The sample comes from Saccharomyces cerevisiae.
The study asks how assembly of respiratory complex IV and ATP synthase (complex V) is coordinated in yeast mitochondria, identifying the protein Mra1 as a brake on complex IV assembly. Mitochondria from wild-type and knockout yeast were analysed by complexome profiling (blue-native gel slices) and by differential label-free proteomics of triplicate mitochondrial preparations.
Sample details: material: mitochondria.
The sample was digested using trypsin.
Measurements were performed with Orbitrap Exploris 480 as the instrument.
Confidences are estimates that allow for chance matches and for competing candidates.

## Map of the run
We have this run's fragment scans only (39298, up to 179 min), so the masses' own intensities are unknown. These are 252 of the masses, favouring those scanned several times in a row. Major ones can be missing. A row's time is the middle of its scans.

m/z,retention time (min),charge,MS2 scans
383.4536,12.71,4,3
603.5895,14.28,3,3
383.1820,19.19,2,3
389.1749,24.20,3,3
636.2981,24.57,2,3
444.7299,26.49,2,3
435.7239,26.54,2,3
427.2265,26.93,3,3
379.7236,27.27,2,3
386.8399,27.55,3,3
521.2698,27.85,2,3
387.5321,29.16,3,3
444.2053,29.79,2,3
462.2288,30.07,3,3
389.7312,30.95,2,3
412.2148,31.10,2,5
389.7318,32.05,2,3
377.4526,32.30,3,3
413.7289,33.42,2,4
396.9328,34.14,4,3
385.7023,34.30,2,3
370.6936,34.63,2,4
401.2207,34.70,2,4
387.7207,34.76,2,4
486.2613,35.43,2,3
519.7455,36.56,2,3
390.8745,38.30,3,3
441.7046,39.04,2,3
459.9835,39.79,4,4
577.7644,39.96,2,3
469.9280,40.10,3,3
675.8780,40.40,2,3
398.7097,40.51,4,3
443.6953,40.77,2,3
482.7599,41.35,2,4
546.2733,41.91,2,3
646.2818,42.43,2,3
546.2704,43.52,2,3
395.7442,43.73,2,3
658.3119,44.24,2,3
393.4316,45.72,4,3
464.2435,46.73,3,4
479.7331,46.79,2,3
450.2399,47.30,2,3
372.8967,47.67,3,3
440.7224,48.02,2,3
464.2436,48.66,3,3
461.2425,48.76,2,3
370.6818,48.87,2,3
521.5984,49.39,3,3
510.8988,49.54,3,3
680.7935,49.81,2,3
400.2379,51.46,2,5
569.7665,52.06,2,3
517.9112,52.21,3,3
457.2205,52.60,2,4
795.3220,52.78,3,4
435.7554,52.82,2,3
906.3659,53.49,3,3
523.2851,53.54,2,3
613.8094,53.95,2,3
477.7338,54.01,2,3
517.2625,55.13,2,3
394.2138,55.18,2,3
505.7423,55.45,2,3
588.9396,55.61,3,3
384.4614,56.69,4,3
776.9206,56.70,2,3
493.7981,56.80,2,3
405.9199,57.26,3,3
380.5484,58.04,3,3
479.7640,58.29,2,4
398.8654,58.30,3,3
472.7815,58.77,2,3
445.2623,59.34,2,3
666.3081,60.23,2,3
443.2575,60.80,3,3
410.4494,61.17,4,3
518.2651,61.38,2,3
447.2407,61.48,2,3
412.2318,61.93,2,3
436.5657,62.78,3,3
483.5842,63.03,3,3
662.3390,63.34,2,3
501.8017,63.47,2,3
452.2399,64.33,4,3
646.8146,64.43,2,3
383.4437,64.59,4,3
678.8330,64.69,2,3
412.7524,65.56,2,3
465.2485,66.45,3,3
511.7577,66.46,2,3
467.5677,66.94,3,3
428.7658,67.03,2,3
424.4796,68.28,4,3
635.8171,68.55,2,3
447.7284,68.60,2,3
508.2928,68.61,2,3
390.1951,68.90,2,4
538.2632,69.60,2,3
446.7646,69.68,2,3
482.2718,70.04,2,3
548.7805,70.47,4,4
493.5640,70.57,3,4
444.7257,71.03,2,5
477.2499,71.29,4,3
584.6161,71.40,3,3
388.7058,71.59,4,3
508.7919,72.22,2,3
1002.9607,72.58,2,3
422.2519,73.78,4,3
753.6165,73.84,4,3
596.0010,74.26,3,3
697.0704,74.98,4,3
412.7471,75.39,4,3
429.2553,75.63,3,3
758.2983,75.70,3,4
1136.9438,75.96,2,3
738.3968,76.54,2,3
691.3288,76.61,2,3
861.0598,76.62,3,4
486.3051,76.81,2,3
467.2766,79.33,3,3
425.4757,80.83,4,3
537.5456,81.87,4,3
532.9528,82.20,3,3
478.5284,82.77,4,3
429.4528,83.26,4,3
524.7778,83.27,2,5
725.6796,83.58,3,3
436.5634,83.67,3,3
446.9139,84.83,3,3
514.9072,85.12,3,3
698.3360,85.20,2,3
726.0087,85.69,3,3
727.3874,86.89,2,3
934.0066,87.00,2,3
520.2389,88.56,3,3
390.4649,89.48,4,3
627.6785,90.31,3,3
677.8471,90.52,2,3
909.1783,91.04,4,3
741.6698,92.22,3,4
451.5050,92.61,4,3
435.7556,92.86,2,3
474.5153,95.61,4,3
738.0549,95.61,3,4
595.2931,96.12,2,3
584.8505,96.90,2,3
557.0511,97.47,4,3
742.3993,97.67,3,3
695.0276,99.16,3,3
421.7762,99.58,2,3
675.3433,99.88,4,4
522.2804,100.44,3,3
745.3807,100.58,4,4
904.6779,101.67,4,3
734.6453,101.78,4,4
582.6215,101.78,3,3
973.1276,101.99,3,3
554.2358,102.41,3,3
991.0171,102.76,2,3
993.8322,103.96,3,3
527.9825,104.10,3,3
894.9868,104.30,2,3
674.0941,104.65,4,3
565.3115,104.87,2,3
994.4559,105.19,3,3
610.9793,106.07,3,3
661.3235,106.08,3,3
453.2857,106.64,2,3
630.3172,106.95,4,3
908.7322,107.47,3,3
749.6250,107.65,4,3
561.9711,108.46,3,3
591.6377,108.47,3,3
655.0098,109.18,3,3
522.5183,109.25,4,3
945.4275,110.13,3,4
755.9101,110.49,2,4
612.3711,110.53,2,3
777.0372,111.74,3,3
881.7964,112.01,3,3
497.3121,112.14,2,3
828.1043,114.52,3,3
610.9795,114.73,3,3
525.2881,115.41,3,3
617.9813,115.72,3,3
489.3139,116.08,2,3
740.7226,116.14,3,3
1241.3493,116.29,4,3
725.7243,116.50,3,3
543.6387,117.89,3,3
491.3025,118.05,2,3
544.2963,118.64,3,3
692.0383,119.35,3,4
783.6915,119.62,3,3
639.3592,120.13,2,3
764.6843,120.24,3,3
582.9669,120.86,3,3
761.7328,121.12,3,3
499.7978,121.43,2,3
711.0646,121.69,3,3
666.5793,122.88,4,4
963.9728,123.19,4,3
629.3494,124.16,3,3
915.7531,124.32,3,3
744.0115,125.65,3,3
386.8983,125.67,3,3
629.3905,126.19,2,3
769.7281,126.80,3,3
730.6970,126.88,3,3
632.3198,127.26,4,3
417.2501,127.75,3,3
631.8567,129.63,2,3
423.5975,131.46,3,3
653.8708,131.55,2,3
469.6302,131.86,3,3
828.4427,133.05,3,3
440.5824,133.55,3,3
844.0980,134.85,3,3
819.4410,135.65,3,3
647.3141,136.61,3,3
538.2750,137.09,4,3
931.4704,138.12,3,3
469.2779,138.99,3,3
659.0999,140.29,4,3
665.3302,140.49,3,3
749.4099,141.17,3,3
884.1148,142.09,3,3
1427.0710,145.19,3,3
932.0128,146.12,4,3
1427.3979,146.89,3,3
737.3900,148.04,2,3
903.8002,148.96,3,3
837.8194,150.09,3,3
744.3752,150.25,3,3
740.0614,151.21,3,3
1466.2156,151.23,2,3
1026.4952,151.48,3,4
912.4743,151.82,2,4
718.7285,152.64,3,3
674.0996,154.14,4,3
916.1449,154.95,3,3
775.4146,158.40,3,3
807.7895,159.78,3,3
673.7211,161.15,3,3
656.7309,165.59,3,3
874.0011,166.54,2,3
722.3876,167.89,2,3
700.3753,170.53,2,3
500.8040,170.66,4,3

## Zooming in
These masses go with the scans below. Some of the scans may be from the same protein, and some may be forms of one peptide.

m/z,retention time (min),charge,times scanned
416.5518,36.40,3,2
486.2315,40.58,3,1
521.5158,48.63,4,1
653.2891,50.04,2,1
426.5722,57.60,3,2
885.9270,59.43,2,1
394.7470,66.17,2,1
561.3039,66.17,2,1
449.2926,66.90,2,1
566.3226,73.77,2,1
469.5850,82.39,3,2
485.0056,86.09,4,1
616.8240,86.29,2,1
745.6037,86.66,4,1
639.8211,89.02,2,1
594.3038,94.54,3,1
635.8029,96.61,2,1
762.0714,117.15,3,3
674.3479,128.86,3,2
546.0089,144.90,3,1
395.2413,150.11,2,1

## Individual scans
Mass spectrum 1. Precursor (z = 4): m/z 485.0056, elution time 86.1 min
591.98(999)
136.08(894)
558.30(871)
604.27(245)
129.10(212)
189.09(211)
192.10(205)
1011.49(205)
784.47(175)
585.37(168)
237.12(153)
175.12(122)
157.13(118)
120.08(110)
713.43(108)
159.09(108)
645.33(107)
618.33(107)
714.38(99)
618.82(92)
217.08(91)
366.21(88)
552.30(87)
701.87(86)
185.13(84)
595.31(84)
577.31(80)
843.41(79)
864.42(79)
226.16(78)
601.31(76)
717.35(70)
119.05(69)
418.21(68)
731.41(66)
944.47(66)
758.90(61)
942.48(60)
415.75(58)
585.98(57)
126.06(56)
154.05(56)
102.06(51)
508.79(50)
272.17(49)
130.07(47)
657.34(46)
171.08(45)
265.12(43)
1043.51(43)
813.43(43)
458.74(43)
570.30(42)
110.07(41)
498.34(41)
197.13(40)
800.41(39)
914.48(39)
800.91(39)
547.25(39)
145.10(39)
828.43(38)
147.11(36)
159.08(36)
What each peak is: 175.12 = y1 | 618.33 = y5 | 731.41 = y6 | 366.21 = y6^2 | 415.75 = y7^2 | 508.79 = y8^2 | 552.30 = y9^2 | 645.33 = y11^2 | 701.87 = y12^2 | 558.30 = y15^3 | 591.98 = y16^3 | 265.12 = b2 | 601.31 = y5-NH3 | 714.38 = y6-NH3 | 828.43 = y15-NH3^2 | 237.12 = a2 | 159.08 = int TG | 189.09 = int ES-CO | 217.08 = int ES | 102.06 = imm E | 136.08 = imm Y | 159.09 = imm W
Top candidate: YTGGRIGESWVITEGRR (prob. 0.99)
Protein: Cytochrome c oxidase subunit 26, mitochondrial (COX26, Q2V2P9)

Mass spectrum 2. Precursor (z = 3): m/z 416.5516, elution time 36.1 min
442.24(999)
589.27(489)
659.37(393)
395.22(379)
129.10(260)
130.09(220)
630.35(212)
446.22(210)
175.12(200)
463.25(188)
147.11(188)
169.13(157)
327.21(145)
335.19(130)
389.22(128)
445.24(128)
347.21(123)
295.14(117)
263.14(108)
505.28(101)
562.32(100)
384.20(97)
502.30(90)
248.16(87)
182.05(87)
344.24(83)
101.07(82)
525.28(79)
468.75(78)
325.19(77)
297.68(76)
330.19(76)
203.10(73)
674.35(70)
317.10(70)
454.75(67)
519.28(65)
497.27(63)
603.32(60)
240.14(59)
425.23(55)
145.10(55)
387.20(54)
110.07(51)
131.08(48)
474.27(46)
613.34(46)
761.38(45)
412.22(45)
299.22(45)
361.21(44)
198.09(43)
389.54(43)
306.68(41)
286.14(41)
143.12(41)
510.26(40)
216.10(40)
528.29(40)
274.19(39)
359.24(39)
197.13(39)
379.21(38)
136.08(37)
What each peak is: 147.11 = y1 | 248.16 = y2 | 335.19 = y3 | 463.25 = y4 | 562.32 = y5 | 659.37 = y6 | 330.19 = y6^2 | 327.21 = b3 | 442.24 = b4 | 589.27 = b5 | 295.14 = b5^2 | 129.10 = y1-H2O | 130.09 = y1-NH3 | 445.24 = y4-H2O | 446.22 = y4-NH3 | 525.28 = b5-CH4SO | 286.14 = b5-H2O^2 | 384.20 = b7-H2O^2 | 299.22 = a3 | 395.22 = prec-CH4SO^3 | 169.13 = int PV-CO | 197.13 = int PV | 198.09 = int QS-H2O | 216.10 = int QS | 325.19 = int PVQ | 412.22 = int PVQS | 101.07 = imm Q
Top candidate: RGLDM[Oxidation]PVQSTK (prob. 0.99)
Protein: Large ribosomal subunit protein mL58 (MRPL20, P22354)

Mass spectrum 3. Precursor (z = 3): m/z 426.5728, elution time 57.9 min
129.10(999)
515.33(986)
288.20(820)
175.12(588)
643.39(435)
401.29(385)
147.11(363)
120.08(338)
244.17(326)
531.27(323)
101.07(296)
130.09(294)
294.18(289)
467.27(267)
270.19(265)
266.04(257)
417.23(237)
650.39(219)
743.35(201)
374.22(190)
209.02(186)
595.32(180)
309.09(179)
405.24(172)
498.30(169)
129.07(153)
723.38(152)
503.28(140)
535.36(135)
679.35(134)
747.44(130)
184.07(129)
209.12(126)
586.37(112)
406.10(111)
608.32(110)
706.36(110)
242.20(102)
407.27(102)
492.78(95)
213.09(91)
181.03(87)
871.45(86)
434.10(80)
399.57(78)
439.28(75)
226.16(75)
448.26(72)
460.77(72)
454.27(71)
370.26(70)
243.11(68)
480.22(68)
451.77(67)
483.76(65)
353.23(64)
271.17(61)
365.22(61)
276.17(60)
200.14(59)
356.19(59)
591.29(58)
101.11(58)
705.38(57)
What each peak is: 147.11 = y1 | 294.18 = y2 | 407.27 = y3 | 535.36 = y4 | 650.39 = y5 | 747.44 = y6 | 374.22 = y6^2 | 270.19 = b2 | 417.23 = b3 | 209.12 = b3^2 | 531.27 = b4 | 743.35 = b6 | 871.45 = b7 | 129.10 = y1-H2O | 130.09 = y1-NH3 | 276.17 = y2-H2O | 365.22 = y6-H2O^2 | 353.23 = b3-CH4SO | 467.27 = b4-CH4SO | 679.35 = b6-CH4SO | 483.76 = b8-H2O^2 | 242.20 = a2 | 503.28 = a4 | 405.24 = prec-CH4SO^3 | 454.27 = int PDKI | 101.11 = imm K | 120.08 = imm F
Top candidate: RIM[Oxidation]NPDKIFK (prob. 0.99)
Protein: D-lactate dehydrogenase [cytochrome] 1, mitochondrial (DLD1, P32891)

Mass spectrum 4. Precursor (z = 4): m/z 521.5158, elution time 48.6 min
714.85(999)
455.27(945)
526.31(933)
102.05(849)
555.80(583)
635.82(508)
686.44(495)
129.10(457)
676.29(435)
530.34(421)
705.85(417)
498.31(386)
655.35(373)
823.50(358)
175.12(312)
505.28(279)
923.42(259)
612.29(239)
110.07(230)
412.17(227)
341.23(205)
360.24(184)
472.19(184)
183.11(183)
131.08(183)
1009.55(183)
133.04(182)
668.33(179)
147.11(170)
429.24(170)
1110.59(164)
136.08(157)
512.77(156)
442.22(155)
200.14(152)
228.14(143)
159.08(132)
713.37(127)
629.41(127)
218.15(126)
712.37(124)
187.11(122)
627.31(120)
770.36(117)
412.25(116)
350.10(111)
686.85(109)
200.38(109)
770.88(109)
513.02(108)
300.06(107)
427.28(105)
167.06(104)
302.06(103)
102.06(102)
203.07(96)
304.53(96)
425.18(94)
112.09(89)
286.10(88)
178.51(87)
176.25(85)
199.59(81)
What each peak is: 175.12 = y1 | 360.24 = y3 | 530.34 = y5 | 629.41 = y6 | 686.44 = y7 | 823.50 = y8 | 412.25 = y8^2 | 1009.55 = y10 | 505.28 = y10^2 | 1110.59 = y11 | 555.80 = y11^2 | 635.82 = y12^2 | 714.85 = y14^2 | 341.23 = b3 | 455.27 = b4 | 228.14 = b4^2 | 526.31 = b5 | 655.35 = b6 | 712.37 = b7 | 627.31 = y12-NH3^2 | 705.85 = y14-H2O^2 | 770.36 = y15-H2O^2 | 498.31 = a5 | 131.08 = int GT-CO | 159.08 = int GT | 425.18 = int TGEH | 102.05 = imm E | 110.07 = imm H | 112.09 = imm R-NH3 | 133.04 = imm C(cam)
Top candidate: RALNAEGTC[Carbamidomethyl]TGEHGVGIGKR (prob. 0.99)
Protein: D-lactate dehydrogenase [cytochrome] 1, mitochondrial (DLD1, P32891)

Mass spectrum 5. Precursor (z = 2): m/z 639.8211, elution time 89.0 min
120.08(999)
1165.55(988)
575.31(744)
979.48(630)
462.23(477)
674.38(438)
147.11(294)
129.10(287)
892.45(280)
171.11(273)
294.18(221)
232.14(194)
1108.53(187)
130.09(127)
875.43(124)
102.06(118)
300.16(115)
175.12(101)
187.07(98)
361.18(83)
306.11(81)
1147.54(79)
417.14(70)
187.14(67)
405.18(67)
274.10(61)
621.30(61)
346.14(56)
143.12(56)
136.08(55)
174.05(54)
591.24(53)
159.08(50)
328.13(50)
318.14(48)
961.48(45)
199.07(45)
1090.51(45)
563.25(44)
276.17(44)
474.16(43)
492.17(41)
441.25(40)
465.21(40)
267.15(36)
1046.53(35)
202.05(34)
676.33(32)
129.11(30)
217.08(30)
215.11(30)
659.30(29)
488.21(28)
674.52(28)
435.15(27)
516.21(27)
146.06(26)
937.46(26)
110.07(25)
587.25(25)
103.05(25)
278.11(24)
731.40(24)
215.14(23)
What each peak is: 175.12 = y1 | 232.14 = y2 | 361.18 = y3 | 462.23 = y4 | 575.31 = y5 | 674.38 = y6 | 892.45 = y7 | 979.48 = y8 | 1108.53 = y9 | 1165.55 = y10 | 171.11 = b2 | 300.16 = b3 | 215.11 = y2-NH3 | 875.43 = y7-NH3 | 961.48 = y8-H2O | 1090.51 = y9-H2O | 1147.54 = y10-H2O | 587.25 = b5-H2O | 143.12 = a2 | 159.08 = int GE-CO | 187.07 = int GE | 187.14 = int IT-CO | 199.07 = int ES-H2O | 215.14 = int IT | 217.08 = int ES | 274.10 = int GES | 278.11 = int SW[Dioxidation]-CO | 306.11 = int SW[Dioxidation] | 318.14 = int W[Dioxidation]V | 405.18 = int SW[Dioxidation]V | 417.14 = int ESW[Dioxidation]-H2O | 435.15 = int ESW[Dioxidation] | 492.17 = int GESW[Dioxidation] | 102.06 = imm E | 129.11 = imm R
Top candidate: IGESW[Dioxidation]VITEGR (prob. 0.90)
Protein: Cytochrome c oxidase subunit 26, mitochondrial (COX26, Q2V2P9)

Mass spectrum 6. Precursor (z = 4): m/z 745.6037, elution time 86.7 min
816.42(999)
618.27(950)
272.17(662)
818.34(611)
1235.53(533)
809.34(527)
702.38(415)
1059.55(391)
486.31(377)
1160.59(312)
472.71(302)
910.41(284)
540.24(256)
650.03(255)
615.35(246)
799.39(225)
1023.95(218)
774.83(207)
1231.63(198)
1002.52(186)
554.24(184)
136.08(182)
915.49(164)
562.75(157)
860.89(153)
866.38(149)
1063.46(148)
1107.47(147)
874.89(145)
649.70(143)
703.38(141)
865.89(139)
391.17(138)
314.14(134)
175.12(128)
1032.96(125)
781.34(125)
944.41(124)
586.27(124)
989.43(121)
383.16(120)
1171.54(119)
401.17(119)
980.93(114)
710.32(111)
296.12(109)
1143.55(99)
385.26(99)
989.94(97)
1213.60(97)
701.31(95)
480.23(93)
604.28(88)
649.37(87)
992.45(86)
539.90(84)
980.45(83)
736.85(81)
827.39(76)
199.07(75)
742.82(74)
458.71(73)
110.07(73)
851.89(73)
What each peak is: 175.12 = y1 | 272.17 = y2 | 385.26 = y3 | 486.31 = y4 | 615.35 = y5 | 702.38 = y6 | 816.42 = y7 | 915.49 = y8 | 1002.52 = y9 | 1059.55 = y10 | 1160.59 = y11 | 1231.63 = y12 | 480.23 = b4 | 781.34 = b7 | 391.17 = b7^2 | 944.41 = b8 | 472.71 = b8^2 | 1107.47 = b9 | 554.24 = b9^2 | 1235.53 = b10 | 618.27 = b10^2 | 710.32 = b12^2 | 774.83 = b13^2 | 818.34 = b14^2 | 874.89 = b15^2 | 910.41 = b16^2 | 1032.96 = b19^2 | 799.39 = y7-NH3 | 1213.60 = y12-H2O | 701.31 = b12-H2O^2 | 809.34 = b14-H2O^2 | 865.89 = b15-H2O^2 | 866.38 = b15-NH3^2 | 980.45 = b18-H2O^2 | 980.93 = b18-NH3^2 | 1023.95 = b19-H2O^2 | 296.12 = int PSE-H2O | 314.14 = int PSE | 401.17 = int PSES | 110.07 = imm H | 136.08 = imm Y
Top candidate: HRDAPGM[Oxidation]YYQPSESIATGSVNSETIPR (prob. 0.98)
Protein: Large ribosomal subunit protein mL58 (MRPL20, P22354)

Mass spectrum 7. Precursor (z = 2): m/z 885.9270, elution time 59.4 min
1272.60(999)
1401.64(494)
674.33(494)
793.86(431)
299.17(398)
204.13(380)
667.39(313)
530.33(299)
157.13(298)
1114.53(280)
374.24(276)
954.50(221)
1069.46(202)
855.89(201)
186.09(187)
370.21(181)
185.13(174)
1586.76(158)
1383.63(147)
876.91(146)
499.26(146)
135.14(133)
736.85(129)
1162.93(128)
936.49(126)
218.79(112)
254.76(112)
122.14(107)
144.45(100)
What each peak is: 204.13 = y2 | 374.24 = y4 | 530.33 = y6 | 667.39 = y7 | 954.50 = y10 | 1114.53 = y11 | 1272.60 = y13 | 1401.64 = y14 | 736.85 = y15^2 | 793.86 = y16^2 | 185.13 = b2 | 299.17 = b3 | 370.21 = b4 | 499.26 = b5 | 936.49 = y10-H2O | 1383.63 = y14-H2O | 157.13 = a2 | 186.09 = int NA
Top candidate: ALNAEGTC[Carbamidomethyl]TGEHGVGIGK (prob. 0.99)
Protein: D-lactate dehydrogenase [cytochrome] 1, mitochondrial (DLD1, P32891)

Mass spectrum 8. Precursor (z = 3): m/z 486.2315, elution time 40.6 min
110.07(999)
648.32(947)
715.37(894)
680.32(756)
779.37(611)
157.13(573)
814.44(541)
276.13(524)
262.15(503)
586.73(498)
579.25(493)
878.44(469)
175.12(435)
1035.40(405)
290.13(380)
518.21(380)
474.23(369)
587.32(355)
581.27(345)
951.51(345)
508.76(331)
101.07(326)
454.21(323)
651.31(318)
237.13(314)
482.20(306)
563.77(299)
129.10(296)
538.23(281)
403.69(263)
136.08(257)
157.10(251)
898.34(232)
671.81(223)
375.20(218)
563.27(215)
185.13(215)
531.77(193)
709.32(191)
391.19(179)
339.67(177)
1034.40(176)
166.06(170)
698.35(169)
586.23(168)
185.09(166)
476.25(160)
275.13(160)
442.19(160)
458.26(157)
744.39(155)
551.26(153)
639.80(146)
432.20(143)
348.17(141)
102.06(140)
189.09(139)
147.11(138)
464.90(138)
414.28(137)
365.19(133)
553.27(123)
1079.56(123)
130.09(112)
What each peak is: 175.12 = y1 | 262.15 = y2 | 391.19 = y3 | 538.23 = y4 | 651.31 = y5 | 779.37 = y6 | 878.44 = y7 | 680.32 = y11^2 | 185.09 = b2 | 442.19 = b4 | 579.25 = b5 | 290.13 = b5^2 | 339.67 = b6^2 | 403.69 = b7^2 | 474.23 = y4-CH4SO | 587.32 = y5-CH4SO | 715.37 = y6-CH4SO | 814.44 = y7-CH4SO | 951.51 = y8-CH4SO | 1079.56 = y9-CH4SO | 563.27 = y9-H2O^2 | 563.77 = y9-NH3^2 | 648.32 = y11-CH4SO^2 | 671.81 = y11-NH3^2 | 157.10 = a2 | 464.90 = prec-CH4SO^3 | 365.19 = int QHV | 482.20 = int SEQH | 101.07 = imm Q | 102.06 = imm E | 110.07 = imm H
Top candidate: PSEQHVQIM[Oxidation]ESR (prob. 0.99)
Protein: Large ribosomal subunit protein mL58 (MRPL20, P22354)

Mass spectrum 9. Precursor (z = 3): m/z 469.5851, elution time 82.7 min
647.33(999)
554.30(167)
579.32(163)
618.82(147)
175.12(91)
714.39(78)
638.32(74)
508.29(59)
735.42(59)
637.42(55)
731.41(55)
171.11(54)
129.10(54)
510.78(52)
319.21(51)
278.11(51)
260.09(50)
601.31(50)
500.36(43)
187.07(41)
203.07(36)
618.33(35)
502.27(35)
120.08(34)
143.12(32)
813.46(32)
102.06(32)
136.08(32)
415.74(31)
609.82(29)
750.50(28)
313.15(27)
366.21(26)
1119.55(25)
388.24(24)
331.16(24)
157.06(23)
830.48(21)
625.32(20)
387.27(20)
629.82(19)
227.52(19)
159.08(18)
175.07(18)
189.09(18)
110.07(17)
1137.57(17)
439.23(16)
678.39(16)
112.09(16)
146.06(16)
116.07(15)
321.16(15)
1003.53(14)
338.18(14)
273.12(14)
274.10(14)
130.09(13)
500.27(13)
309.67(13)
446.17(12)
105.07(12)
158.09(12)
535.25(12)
Relative to scan 1, this peptide measures about 530.26 Da lighter. Shared peaks include that scan's y1, y5, y6, y6^2 and y7^2.
What each peak is: 175.12 = y1 | 388.24 = y3 | 618.33 = y5 | 309.67 = y5^2 | 731.41 = y6 | 366.21 = y6^2 | 830.48 = y7 | 415.74 = y7^2 | 510.78 = y8^2 | 554.30 = y9^2 | 618.82 = y10^2 | 647.33 = y11^2 | 171.11 = b2 | 158.09 = y1-NH3 | 601.31 = y5-NH3 | 714.39 = y6-NH3 | 813.46 = y7-NH3 | 1003.53 = y8-NH3 | 502.27 = y8-NH3^2 | 609.82 = y10-H2O^2 | 638.32 = y11-H2O^2 | 143.12 = a2 | 159.08 = int GE-CO | 187.07 = int GE | 274.10 = int GES | 278.11 = int SW[Trp->Kynurenin] | 102.06 = imm E | 112.09 = imm R-NH3
Top candidate: IGESW[Trp->Kynurenin]VITEGRR (prob. 0.90)
Protein: Cytochrome c oxidase subunit 26, mitochondrial (COX26, Q2V2P9)

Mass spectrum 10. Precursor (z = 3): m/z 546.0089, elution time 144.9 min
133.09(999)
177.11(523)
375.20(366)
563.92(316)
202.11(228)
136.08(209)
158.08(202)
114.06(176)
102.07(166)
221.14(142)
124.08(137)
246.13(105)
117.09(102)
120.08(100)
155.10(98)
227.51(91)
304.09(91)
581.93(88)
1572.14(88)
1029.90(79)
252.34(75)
What each peak is: -
Top candidate: no reliable match

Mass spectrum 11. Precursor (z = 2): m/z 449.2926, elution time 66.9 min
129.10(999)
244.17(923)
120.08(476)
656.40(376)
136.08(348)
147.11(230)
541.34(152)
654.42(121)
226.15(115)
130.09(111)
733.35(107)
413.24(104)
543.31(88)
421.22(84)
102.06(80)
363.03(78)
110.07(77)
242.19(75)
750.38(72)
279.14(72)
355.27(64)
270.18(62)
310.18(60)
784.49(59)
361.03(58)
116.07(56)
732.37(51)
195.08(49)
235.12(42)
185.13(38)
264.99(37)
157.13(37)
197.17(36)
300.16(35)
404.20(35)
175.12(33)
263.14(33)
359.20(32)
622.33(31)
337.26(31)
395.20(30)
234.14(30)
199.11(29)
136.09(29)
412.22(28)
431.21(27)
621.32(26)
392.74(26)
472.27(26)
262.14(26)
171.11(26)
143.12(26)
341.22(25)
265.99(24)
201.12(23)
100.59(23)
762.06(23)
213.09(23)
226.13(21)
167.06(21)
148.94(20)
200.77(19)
What each peak is: 147.11 = y1 | 244.17 = y2 | 359.20 = y3 | 472.27 = y4 | 543.31 = y5 | 656.40 = y6 | 784.49 = y7 | 392.74 = y7^2 | 242.19 = b2 | 355.27 = b3 | 654.42 = b6 | 129.10 = y1-H2O | 130.09 = y1-NH3 | 226.15 = y2-H2O | 337.26 = b3-H2O | 300.16 = int AID | 413.24 = int LAID
Top candidate: IKLAIDPK (prob. 0.99)
Protein: D-lactate dehydrogenase [cytochrome] 1, mitochondrial (DLD1, P32891)

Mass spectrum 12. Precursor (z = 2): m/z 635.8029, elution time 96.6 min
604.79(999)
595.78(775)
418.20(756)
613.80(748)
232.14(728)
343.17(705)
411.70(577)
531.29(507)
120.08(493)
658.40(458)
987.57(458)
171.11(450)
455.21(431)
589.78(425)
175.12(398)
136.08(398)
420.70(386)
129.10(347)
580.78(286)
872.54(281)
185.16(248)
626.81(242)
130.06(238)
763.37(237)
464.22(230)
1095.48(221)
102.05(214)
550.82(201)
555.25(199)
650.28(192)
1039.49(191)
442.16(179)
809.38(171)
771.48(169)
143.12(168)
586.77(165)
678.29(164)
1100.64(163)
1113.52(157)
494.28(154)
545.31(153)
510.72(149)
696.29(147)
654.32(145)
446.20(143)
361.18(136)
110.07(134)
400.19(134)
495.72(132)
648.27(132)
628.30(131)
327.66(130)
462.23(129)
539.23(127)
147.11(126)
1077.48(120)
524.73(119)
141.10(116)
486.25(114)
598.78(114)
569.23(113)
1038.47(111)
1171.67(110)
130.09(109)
Relative to scan 5, the neutral mass is about 8.04 Da lighter. Recurring here: scan 5's b2, y1, y2, y3 and y4.
What each peak is: 175.12 = y1 | 232.14 = y2 | 361.18 = y3 | 462.23 = y4 | 171.11 = b2 | 696.29 = b6 | 809.38 = b7 | 343.17 = y3-H2O | 678.29 = b6-H2O | 143.12 = a2 | 102.05 = imm E
Top candidate: IGESWVITEGR plus an aluminium ion in place of three protons (+23.958 Da), site not determined (prob. 0.90)
Protein: Cytochrome c oxidase subunit 26, mitochondrial (COX26, Q2V2P9)

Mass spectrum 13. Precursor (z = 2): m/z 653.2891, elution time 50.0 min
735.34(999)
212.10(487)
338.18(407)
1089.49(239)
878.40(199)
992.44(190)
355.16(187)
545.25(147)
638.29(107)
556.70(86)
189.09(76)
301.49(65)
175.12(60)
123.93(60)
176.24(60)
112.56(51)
What each peak is: 175.12 = y1 | 338.18 = y2 | 638.29 = y5 | 735.34 = y6 | 878.40 = y7 | 992.44 = y8 | 1089.49 = y9 | 545.25 = y9^2 | 189.09 = a2 | 212.10 = int PN | 355.16 = int PNE[Methyl]
Top candidate: TDPNE[Methyl]PANDYR (prob. 0.90)
Protein: D-lactate dehydrogenase [cytochrome] 1, mitochondrial (DLD1, P32891)

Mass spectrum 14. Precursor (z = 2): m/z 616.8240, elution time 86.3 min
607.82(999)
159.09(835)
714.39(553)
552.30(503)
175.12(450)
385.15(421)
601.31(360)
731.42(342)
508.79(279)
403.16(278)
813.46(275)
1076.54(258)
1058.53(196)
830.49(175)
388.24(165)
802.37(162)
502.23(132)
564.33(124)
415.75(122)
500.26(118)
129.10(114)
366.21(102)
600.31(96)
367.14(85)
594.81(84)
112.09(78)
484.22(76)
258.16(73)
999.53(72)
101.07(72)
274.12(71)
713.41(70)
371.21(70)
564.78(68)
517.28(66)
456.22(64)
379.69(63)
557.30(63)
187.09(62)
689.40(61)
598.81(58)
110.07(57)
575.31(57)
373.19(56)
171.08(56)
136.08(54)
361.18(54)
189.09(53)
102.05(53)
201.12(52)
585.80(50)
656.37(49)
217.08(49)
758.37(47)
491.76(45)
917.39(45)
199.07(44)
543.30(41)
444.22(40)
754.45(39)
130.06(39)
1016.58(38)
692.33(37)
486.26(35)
Compared with scan 1, the neutral mass is about 704.36 Da lighter. The peaks in common include that scan's y1, y6, y6^2, y7^2, y8^2 and y9^2.
What each peak is: 175.12 = y1 | 388.24 = y3 | 517.28 = y4 | 731.42 = y6 | 366.21 = y6^2 | 830.49 = y7 | 415.75 = y7^2 | 508.79 = y8^2 | 552.30 = y9^2 | 217.08 = b2 | 403.16 = b3 | 502.23 = b4 | 1058.53 = b9 | 371.21 = y3-NH3 | 500.26 = y4-NH3 | 601.31 = y5-NH3 | 713.41 = y6-H2O | 714.39 = y6-NH3 | 813.46 = y7-NH3 | 999.53 = y8-NH3 | 543.30 = y9-H2O^2 | 199.07 = b2-H2O | 385.15 = b3-H2O | 484.22 = b4-H2O | 102.05 = a1 | 189.09 = a2 | 607.82 = prec-H2O^2 | 274.12 = int SW | 373.19 = int SWV | 112.09 = imm R-NH3 | 159.09 = imm W
Top candidate: ESWVITEGRR (prob. 0.99)
Protein: Cytochrome c oxidase subunit 26, mitochondrial (COX26, Q2V2P9)

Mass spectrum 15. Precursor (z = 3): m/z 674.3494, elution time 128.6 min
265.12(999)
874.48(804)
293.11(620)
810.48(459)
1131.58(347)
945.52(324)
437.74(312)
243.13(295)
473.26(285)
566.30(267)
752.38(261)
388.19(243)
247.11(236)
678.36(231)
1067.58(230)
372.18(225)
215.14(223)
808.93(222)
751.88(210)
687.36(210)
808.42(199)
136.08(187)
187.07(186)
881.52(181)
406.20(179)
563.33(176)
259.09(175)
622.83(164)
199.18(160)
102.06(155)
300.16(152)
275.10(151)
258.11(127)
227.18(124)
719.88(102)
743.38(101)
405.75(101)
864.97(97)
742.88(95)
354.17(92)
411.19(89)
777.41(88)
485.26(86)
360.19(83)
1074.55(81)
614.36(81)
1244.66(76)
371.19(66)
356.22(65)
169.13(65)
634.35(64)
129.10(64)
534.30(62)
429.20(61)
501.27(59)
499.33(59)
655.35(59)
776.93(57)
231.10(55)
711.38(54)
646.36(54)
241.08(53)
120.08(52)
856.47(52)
What each peak is: 563.33 = y4 | 678.36 = y5 | 777.41 = y6 | 874.48 = y7 | 437.74 = y7^2 | 945.52 = y8 | 473.26 = y8^2 | 1074.55 = y9 | 1131.58 = y10 | 566.30 = y10^2 | 1244.66 = y11 | 622.83 = y11^2 | 687.36 = y12^2 | 751.88 = y13^2 | 808.42 = y14^2 | 864.97 = y15^2 | 293.11 = b2 | 406.20 = b3 | 129.10 = y1-H2O | 499.33 = y4-CH4SO | 614.36 = y5-CH4SO | 810.48 = y7-CH4SO | 856.47 = y7-H2O | 405.75 = y7-CH4SO^2 | 881.52 = y8-CH4SO | 1067.58 = y10-CH4SO | 534.30 = y10-CH4SO^2 | 742.88 = y13-H2O^2 | 743.38 = y13-NH3^2 | 275.10 = b2-H2O | 388.19 = b3-H2O | 501.27 = b4-H2O | 102.06 = a1 | 265.12 = a2 | 187.07 = int GE | 199.18 = int LL-CO | 215.14 = int LE-CO | 227.18 = int LL | 231.10 = int EE-CO | 241.08 = int EE-H2O | 243.13 = int LE | 258.11 = int GEA | 259.09 = int EE | 300.16 = int ELG | 354.17 = int LEE-H2O | 356.22 = int LLE | 371.19 = int LGEA | 372.18 = int LEE | 429.20 = int EELG | 485.26 = int LLEE | 136.08 = imm Y | 752.38 = y13^2 13C | 808.93 = y14^2 13C
Top candidate: EYLLEELGEAPVDLM[Oxidation]RK (prob. 0.99)
Protein: D-lactate dehydrogenase [cytochrome] 1, mitochondrial (DLD1, P32891)

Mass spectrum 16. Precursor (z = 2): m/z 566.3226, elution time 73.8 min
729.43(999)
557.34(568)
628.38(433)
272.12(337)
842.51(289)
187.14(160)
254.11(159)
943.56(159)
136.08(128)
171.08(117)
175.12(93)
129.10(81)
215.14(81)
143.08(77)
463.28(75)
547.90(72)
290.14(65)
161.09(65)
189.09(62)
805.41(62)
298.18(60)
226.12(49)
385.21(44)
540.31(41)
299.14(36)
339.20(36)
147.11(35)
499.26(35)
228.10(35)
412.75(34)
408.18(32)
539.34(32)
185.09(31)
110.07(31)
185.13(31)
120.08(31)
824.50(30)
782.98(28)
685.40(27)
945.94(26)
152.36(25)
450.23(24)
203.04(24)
What each peak is: 175.12 = y1 | 557.34 = y5 | 628.38 = y6 | 729.43 = y7 | 842.51 = y8 | 943.56 = y9 | 189.09 = b2 | 290.14 = b3 | 539.34 = y5-H2O | 540.31 = y5-NH3 | 824.50 = y8-H2O | 463.28 = y9-H2O^2 | 171.08 = b2-H2O | 272.12 = b3-H2O | 385.21 = b4-H2O | 161.09 = a2 | 185.13 = int LA | 187.14 = int TL-CO | 215.14 = int TL
Top candidate: STTLTAPTLAR (prob. 0.99)
Protein: Mitochondrial translation factor ATP22 (ATP22, P50273)

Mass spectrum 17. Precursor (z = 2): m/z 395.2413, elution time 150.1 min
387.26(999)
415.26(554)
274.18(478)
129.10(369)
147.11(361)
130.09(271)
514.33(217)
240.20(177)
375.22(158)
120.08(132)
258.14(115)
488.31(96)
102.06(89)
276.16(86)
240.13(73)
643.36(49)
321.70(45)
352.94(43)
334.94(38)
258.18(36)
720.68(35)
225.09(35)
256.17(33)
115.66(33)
What each peak is: 147.11 = y1 | 276.16 = y2 | 375.22 = y3 | 488.31 = y4 | 415.26 = b4 | 514.33 = b5 | 643.36 = b6 | 129.10 = y1-H2O | 130.09 = y1-NH3 | 258.14 = y2-H2O | 274.18 = a3
Top candidate: LTSLVQ[Deamidated]K (prob. 0.45); LTSIVQ[Deamidated]K (prob. 0.45)
The I/L forms fit the peaks equally well.
Protein: Cys-Gly metallodipeptidase DUG1 (DUG1, P43616) (or a close relative)

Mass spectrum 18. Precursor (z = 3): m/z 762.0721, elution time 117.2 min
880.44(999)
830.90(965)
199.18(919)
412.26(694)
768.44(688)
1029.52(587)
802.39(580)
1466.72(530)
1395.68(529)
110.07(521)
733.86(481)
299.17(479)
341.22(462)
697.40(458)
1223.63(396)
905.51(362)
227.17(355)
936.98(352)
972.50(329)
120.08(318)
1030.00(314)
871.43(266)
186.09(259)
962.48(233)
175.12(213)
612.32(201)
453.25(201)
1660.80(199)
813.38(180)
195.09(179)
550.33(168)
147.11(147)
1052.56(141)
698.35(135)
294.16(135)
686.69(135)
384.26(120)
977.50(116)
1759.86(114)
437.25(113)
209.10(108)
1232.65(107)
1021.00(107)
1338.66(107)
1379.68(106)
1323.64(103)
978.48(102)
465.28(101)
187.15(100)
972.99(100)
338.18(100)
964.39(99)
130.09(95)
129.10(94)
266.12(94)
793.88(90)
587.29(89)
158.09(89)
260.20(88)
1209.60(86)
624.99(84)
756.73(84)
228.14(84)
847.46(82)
What each peak is: 175.12 = y1 | 338.18 = y2 | 437.25 = y3 | 550.33 = y4 | 697.40 = y5 | 768.44 = y6 | 905.51 = y7 | 453.25 = y7^2 | 1052.56 = y8 | 1223.63 = y10 | 612.32 = y10^2 | 1338.66 = y11 | 1395.68 = y12 | 698.35 = y12^2 | 1466.72 = y13 | 733.86 = y13^2 | 802.39 = y14^2 | 1660.80 = y15 | 830.90 = y15^2 | 1759.86 = y16 | 880.44 = y16^2 | 936.98 = y17^2 | 972.50 = y18^2 | 1029.52 = y19^2 | 227.17 = b2 | 341.22 = b3 | 412.26 = b4 | 1232.65 = b13 | 158.09 = y1-NH3 | 793.88 = y14-NH3^2 | 871.43 = y16-H2O^2 | 1021.00 = y19-NH3^2 | 199.18 = a2 | 384.26 = a4 | 186.09 = int NA | 195.09 = int GH | 209.10 = int HA | 266.12 = int GHA | 294.16 = int VGH | 299.17 = int INA | 110.07 = imm H | 120.08 = imm F
Top candidate: LINAIVGHAGDGNFHAFIVYR (prob. 0.99)
Protein: D-lactate dehydrogenase [cytochrome] 1, mitochondrial (DLD1, P32891)

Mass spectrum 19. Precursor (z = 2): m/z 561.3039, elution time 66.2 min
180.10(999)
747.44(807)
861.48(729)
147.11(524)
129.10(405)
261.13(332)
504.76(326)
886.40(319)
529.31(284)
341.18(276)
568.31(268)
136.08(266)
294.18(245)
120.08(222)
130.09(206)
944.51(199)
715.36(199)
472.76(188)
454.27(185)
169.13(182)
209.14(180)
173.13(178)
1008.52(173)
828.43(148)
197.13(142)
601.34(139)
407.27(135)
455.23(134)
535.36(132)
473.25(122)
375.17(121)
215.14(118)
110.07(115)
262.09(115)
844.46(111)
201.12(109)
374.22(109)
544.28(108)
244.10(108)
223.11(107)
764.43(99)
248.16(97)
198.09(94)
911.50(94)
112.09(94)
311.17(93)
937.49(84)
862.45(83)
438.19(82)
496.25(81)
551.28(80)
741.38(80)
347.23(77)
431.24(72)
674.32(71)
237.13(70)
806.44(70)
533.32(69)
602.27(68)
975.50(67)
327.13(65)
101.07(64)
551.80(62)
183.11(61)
Compared with scan 3, this peptide measures about 156.10 Da lighter. The peaks in common include scan 3's y1, y2, y3, y4, y6 and y6^2. Shifted by that mass: that scan's b3 to 261.13 (b2 here), b4 to 375.17 (b3 here).
What each peak is: 147.11 = y1 | 294.18 = y2 | 407.27 = y3 | 535.36 = y4 | 747.44 = y6 | 374.22 = y6^2 | 861.48 = y7 | 431.24 = y7^2 | 1008.52 = y8 | 504.76 = y8^2 | 261.13 = b2 | 375.17 = b3 | 828.43 = b7 | 975.50 = b8 | 129.10 = y1-H2O | 130.09 = y1-NH3 | 844.46 = y7-NH3 | 944.51 = y8-CH4SO | 472.76 = y8-CH4SO^2 | 496.25 = y8-NH3^2 | 197.13 = b2-CH4SO | 311.17 = b3-CH4SO | 764.43 = b7-CH4SO | 911.50 = b8-CH4SO | 529.31 = prec-CH4SO^2 | 327.13 = int NPD | 341.18 = int PDK | 454.27 = int PDKI | 455.23 = int NPDK | 601.34 = int PDKIF | 120.08 = imm F
Top candidate: IM[Oxidation]NPDKIFK (prob. 0.99)
Protein: D-lactate dehydrogenase [cytochrome] 1, mitochondrial (DLD1, P32891)

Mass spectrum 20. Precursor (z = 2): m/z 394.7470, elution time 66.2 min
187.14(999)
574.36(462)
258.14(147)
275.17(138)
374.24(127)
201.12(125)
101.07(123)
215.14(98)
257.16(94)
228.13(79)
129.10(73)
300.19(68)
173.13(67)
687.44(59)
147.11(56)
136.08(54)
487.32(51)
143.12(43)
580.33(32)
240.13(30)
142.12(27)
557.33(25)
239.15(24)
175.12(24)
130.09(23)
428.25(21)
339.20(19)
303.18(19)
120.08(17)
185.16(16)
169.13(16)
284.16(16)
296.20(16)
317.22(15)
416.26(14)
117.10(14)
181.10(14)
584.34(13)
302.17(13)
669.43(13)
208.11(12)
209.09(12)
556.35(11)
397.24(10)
What each peak is: 147.11 = y1 | 275.17 = y2 | 374.24 = y3 | 487.32 = y4 | 574.36 = y5 | 215.14 = b2 | 302.17 = b3 | 129.10 = y1-H2O | 130.09 = y1-NH3 | 257.16 = y2-H2O | 258.14 = y2-NH3 | 556.35 = y5-H2O | 557.33 = y5-NH3 | 284.16 = b3-H2O | 397.24 = b4-H2O | 187.14 = a2 | 173.13 = int SL-CO | 201.12 = int SL | 228.13 = int VQ | 300.19 = int SLV | 428.25 = int SLVQ | 101.07 = imm Q
Top candidate: LTSLVQK (prob. 0.40); LTSIVQK (prob. 0.40); TLSLVQK (prob. 0.15)
Protein: Cys-Gly metallodipeptidase DUG1 (DUG1, P43616) (or a close relative)

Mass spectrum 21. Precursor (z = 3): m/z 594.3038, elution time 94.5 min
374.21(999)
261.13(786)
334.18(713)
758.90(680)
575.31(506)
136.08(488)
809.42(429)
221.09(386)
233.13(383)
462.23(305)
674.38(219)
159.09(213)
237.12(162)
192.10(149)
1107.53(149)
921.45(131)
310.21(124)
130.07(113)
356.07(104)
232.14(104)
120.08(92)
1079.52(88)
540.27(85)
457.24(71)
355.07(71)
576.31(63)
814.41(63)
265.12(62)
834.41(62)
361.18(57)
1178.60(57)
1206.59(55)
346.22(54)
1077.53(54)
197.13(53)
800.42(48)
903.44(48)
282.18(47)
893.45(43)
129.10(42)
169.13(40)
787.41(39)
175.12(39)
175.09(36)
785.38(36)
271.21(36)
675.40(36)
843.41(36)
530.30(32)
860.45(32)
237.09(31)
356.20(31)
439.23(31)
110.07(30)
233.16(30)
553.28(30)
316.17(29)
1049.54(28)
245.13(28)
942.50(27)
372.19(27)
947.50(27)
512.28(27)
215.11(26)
Against scan 1, this peptide measures about 156.10 Da lighter. The peaks in common include that scan's b2 and y1. Shifted by that mass: that scan's y5 to 462.23 (y4 here), y6 to 575.31 (y5 here).
What each peak is: 175.12 = y1 | 232.14 = y2 | 361.18 = y3 | 462.23 = y4 | 575.31 = y5 | 674.38 = y6 | 947.50 = y8 | 758.90 = y14^2 | 809.42 = y15^2 | 265.12 = b2 | 834.41 = b8 | 921.45 = b9 | 1107.53 = b10 | 1206.59 = b11 | 215.11 = y2-NH3 | 800.42 = y15-H2O^2 | 903.44 = b9-H2O | 237.12 = a2 | 893.45 = a9 | 1079.52 = a10 | 1178.60 = a11 | 136.08 = imm Y | 159.09 = imm W
Top candidate: YTGGRIGESWVITEGR (prob. 0.99)
Protein: Cytochrome c oxidase subunit 26, mitochondrial (COX26, Q2V2P9)

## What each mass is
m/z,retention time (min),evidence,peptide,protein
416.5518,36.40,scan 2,RGLDM[Oxidation]PVQSTK,MRPL20
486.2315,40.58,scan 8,PSEQHVQIM[Oxidation]ESR,MRPL20
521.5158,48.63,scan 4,RALNAEGTC[Carbamidomethyl]TGEHGVGIGKR,DLD1
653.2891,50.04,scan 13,TDPNE[Methyl]PANDYR,DLD1
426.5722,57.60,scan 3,RIM[Oxidation]NPDKIFK,DLD1
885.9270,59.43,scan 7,ALNAEGTC[Carbamidomethyl]TGEHGVGIGK,DLD1
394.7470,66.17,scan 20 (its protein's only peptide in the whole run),LTSLVQK (I or L uncertain),DUG1 (or a close relative) (rests on one peptide)
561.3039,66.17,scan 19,IM[Oxidation]NPDKIFK,DLD1
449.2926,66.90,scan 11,IKLAIDPK,DLD1
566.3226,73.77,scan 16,STTLTAPTLAR,ATP22
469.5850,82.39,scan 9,IGESW[Trp->Kynurenin]VITEGRR,COX26
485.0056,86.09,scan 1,YTGGRIGESWVITEGRR,COX26
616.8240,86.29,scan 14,ESWVITEGRR,COX26
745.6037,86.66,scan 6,HRDAPGM[Oxidation]YYQPSESIATGSVNSETIPR,MRPL20
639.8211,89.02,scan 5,IGESW[Dioxidation]VITEGR,COX26
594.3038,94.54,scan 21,YTGGRIGESWVITEGR,COX26
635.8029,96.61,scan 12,"IGESWVITEGR plus an aluminium ion in place of three protons (+23.958 Da), site not determined",COX26
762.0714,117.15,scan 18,LINAIVGHAGDGNFHAFIVYR,DLD1
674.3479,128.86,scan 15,EYLLEELGEAPVDLM[Oxidation]RK,DLD1
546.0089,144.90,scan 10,unknown,-
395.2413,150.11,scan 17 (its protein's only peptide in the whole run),LTSLVQ[Deamidated]K (I or L uncertain),DUG1 (or a close relative) (rests on one peptide)

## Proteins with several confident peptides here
- Scans 1, 5, 9, 12, 14 and 21: 5 peptides of Cytochrome c oxidase subunit 26, mitochondrial (COX26, Q2V2P9). These scans cover residues 19-35 of its 66 residues.
- Scans 2, 6 and 8: 3 peptides of Large ribosomal subunit protein mL58 (MRPL20, P22354). These scans cover residues 47-73, 83-93 and 155-166 of its 195 residues.
- Scans 3, 4, 7, 11, 13, 15, 18 and 19: 8 peptides of D-lactate dehydrogenase [cytochrome] 1, mitochondrial (DLD1, P32891). These scans cover residues 484-504 and 522-587 of its 587 residues.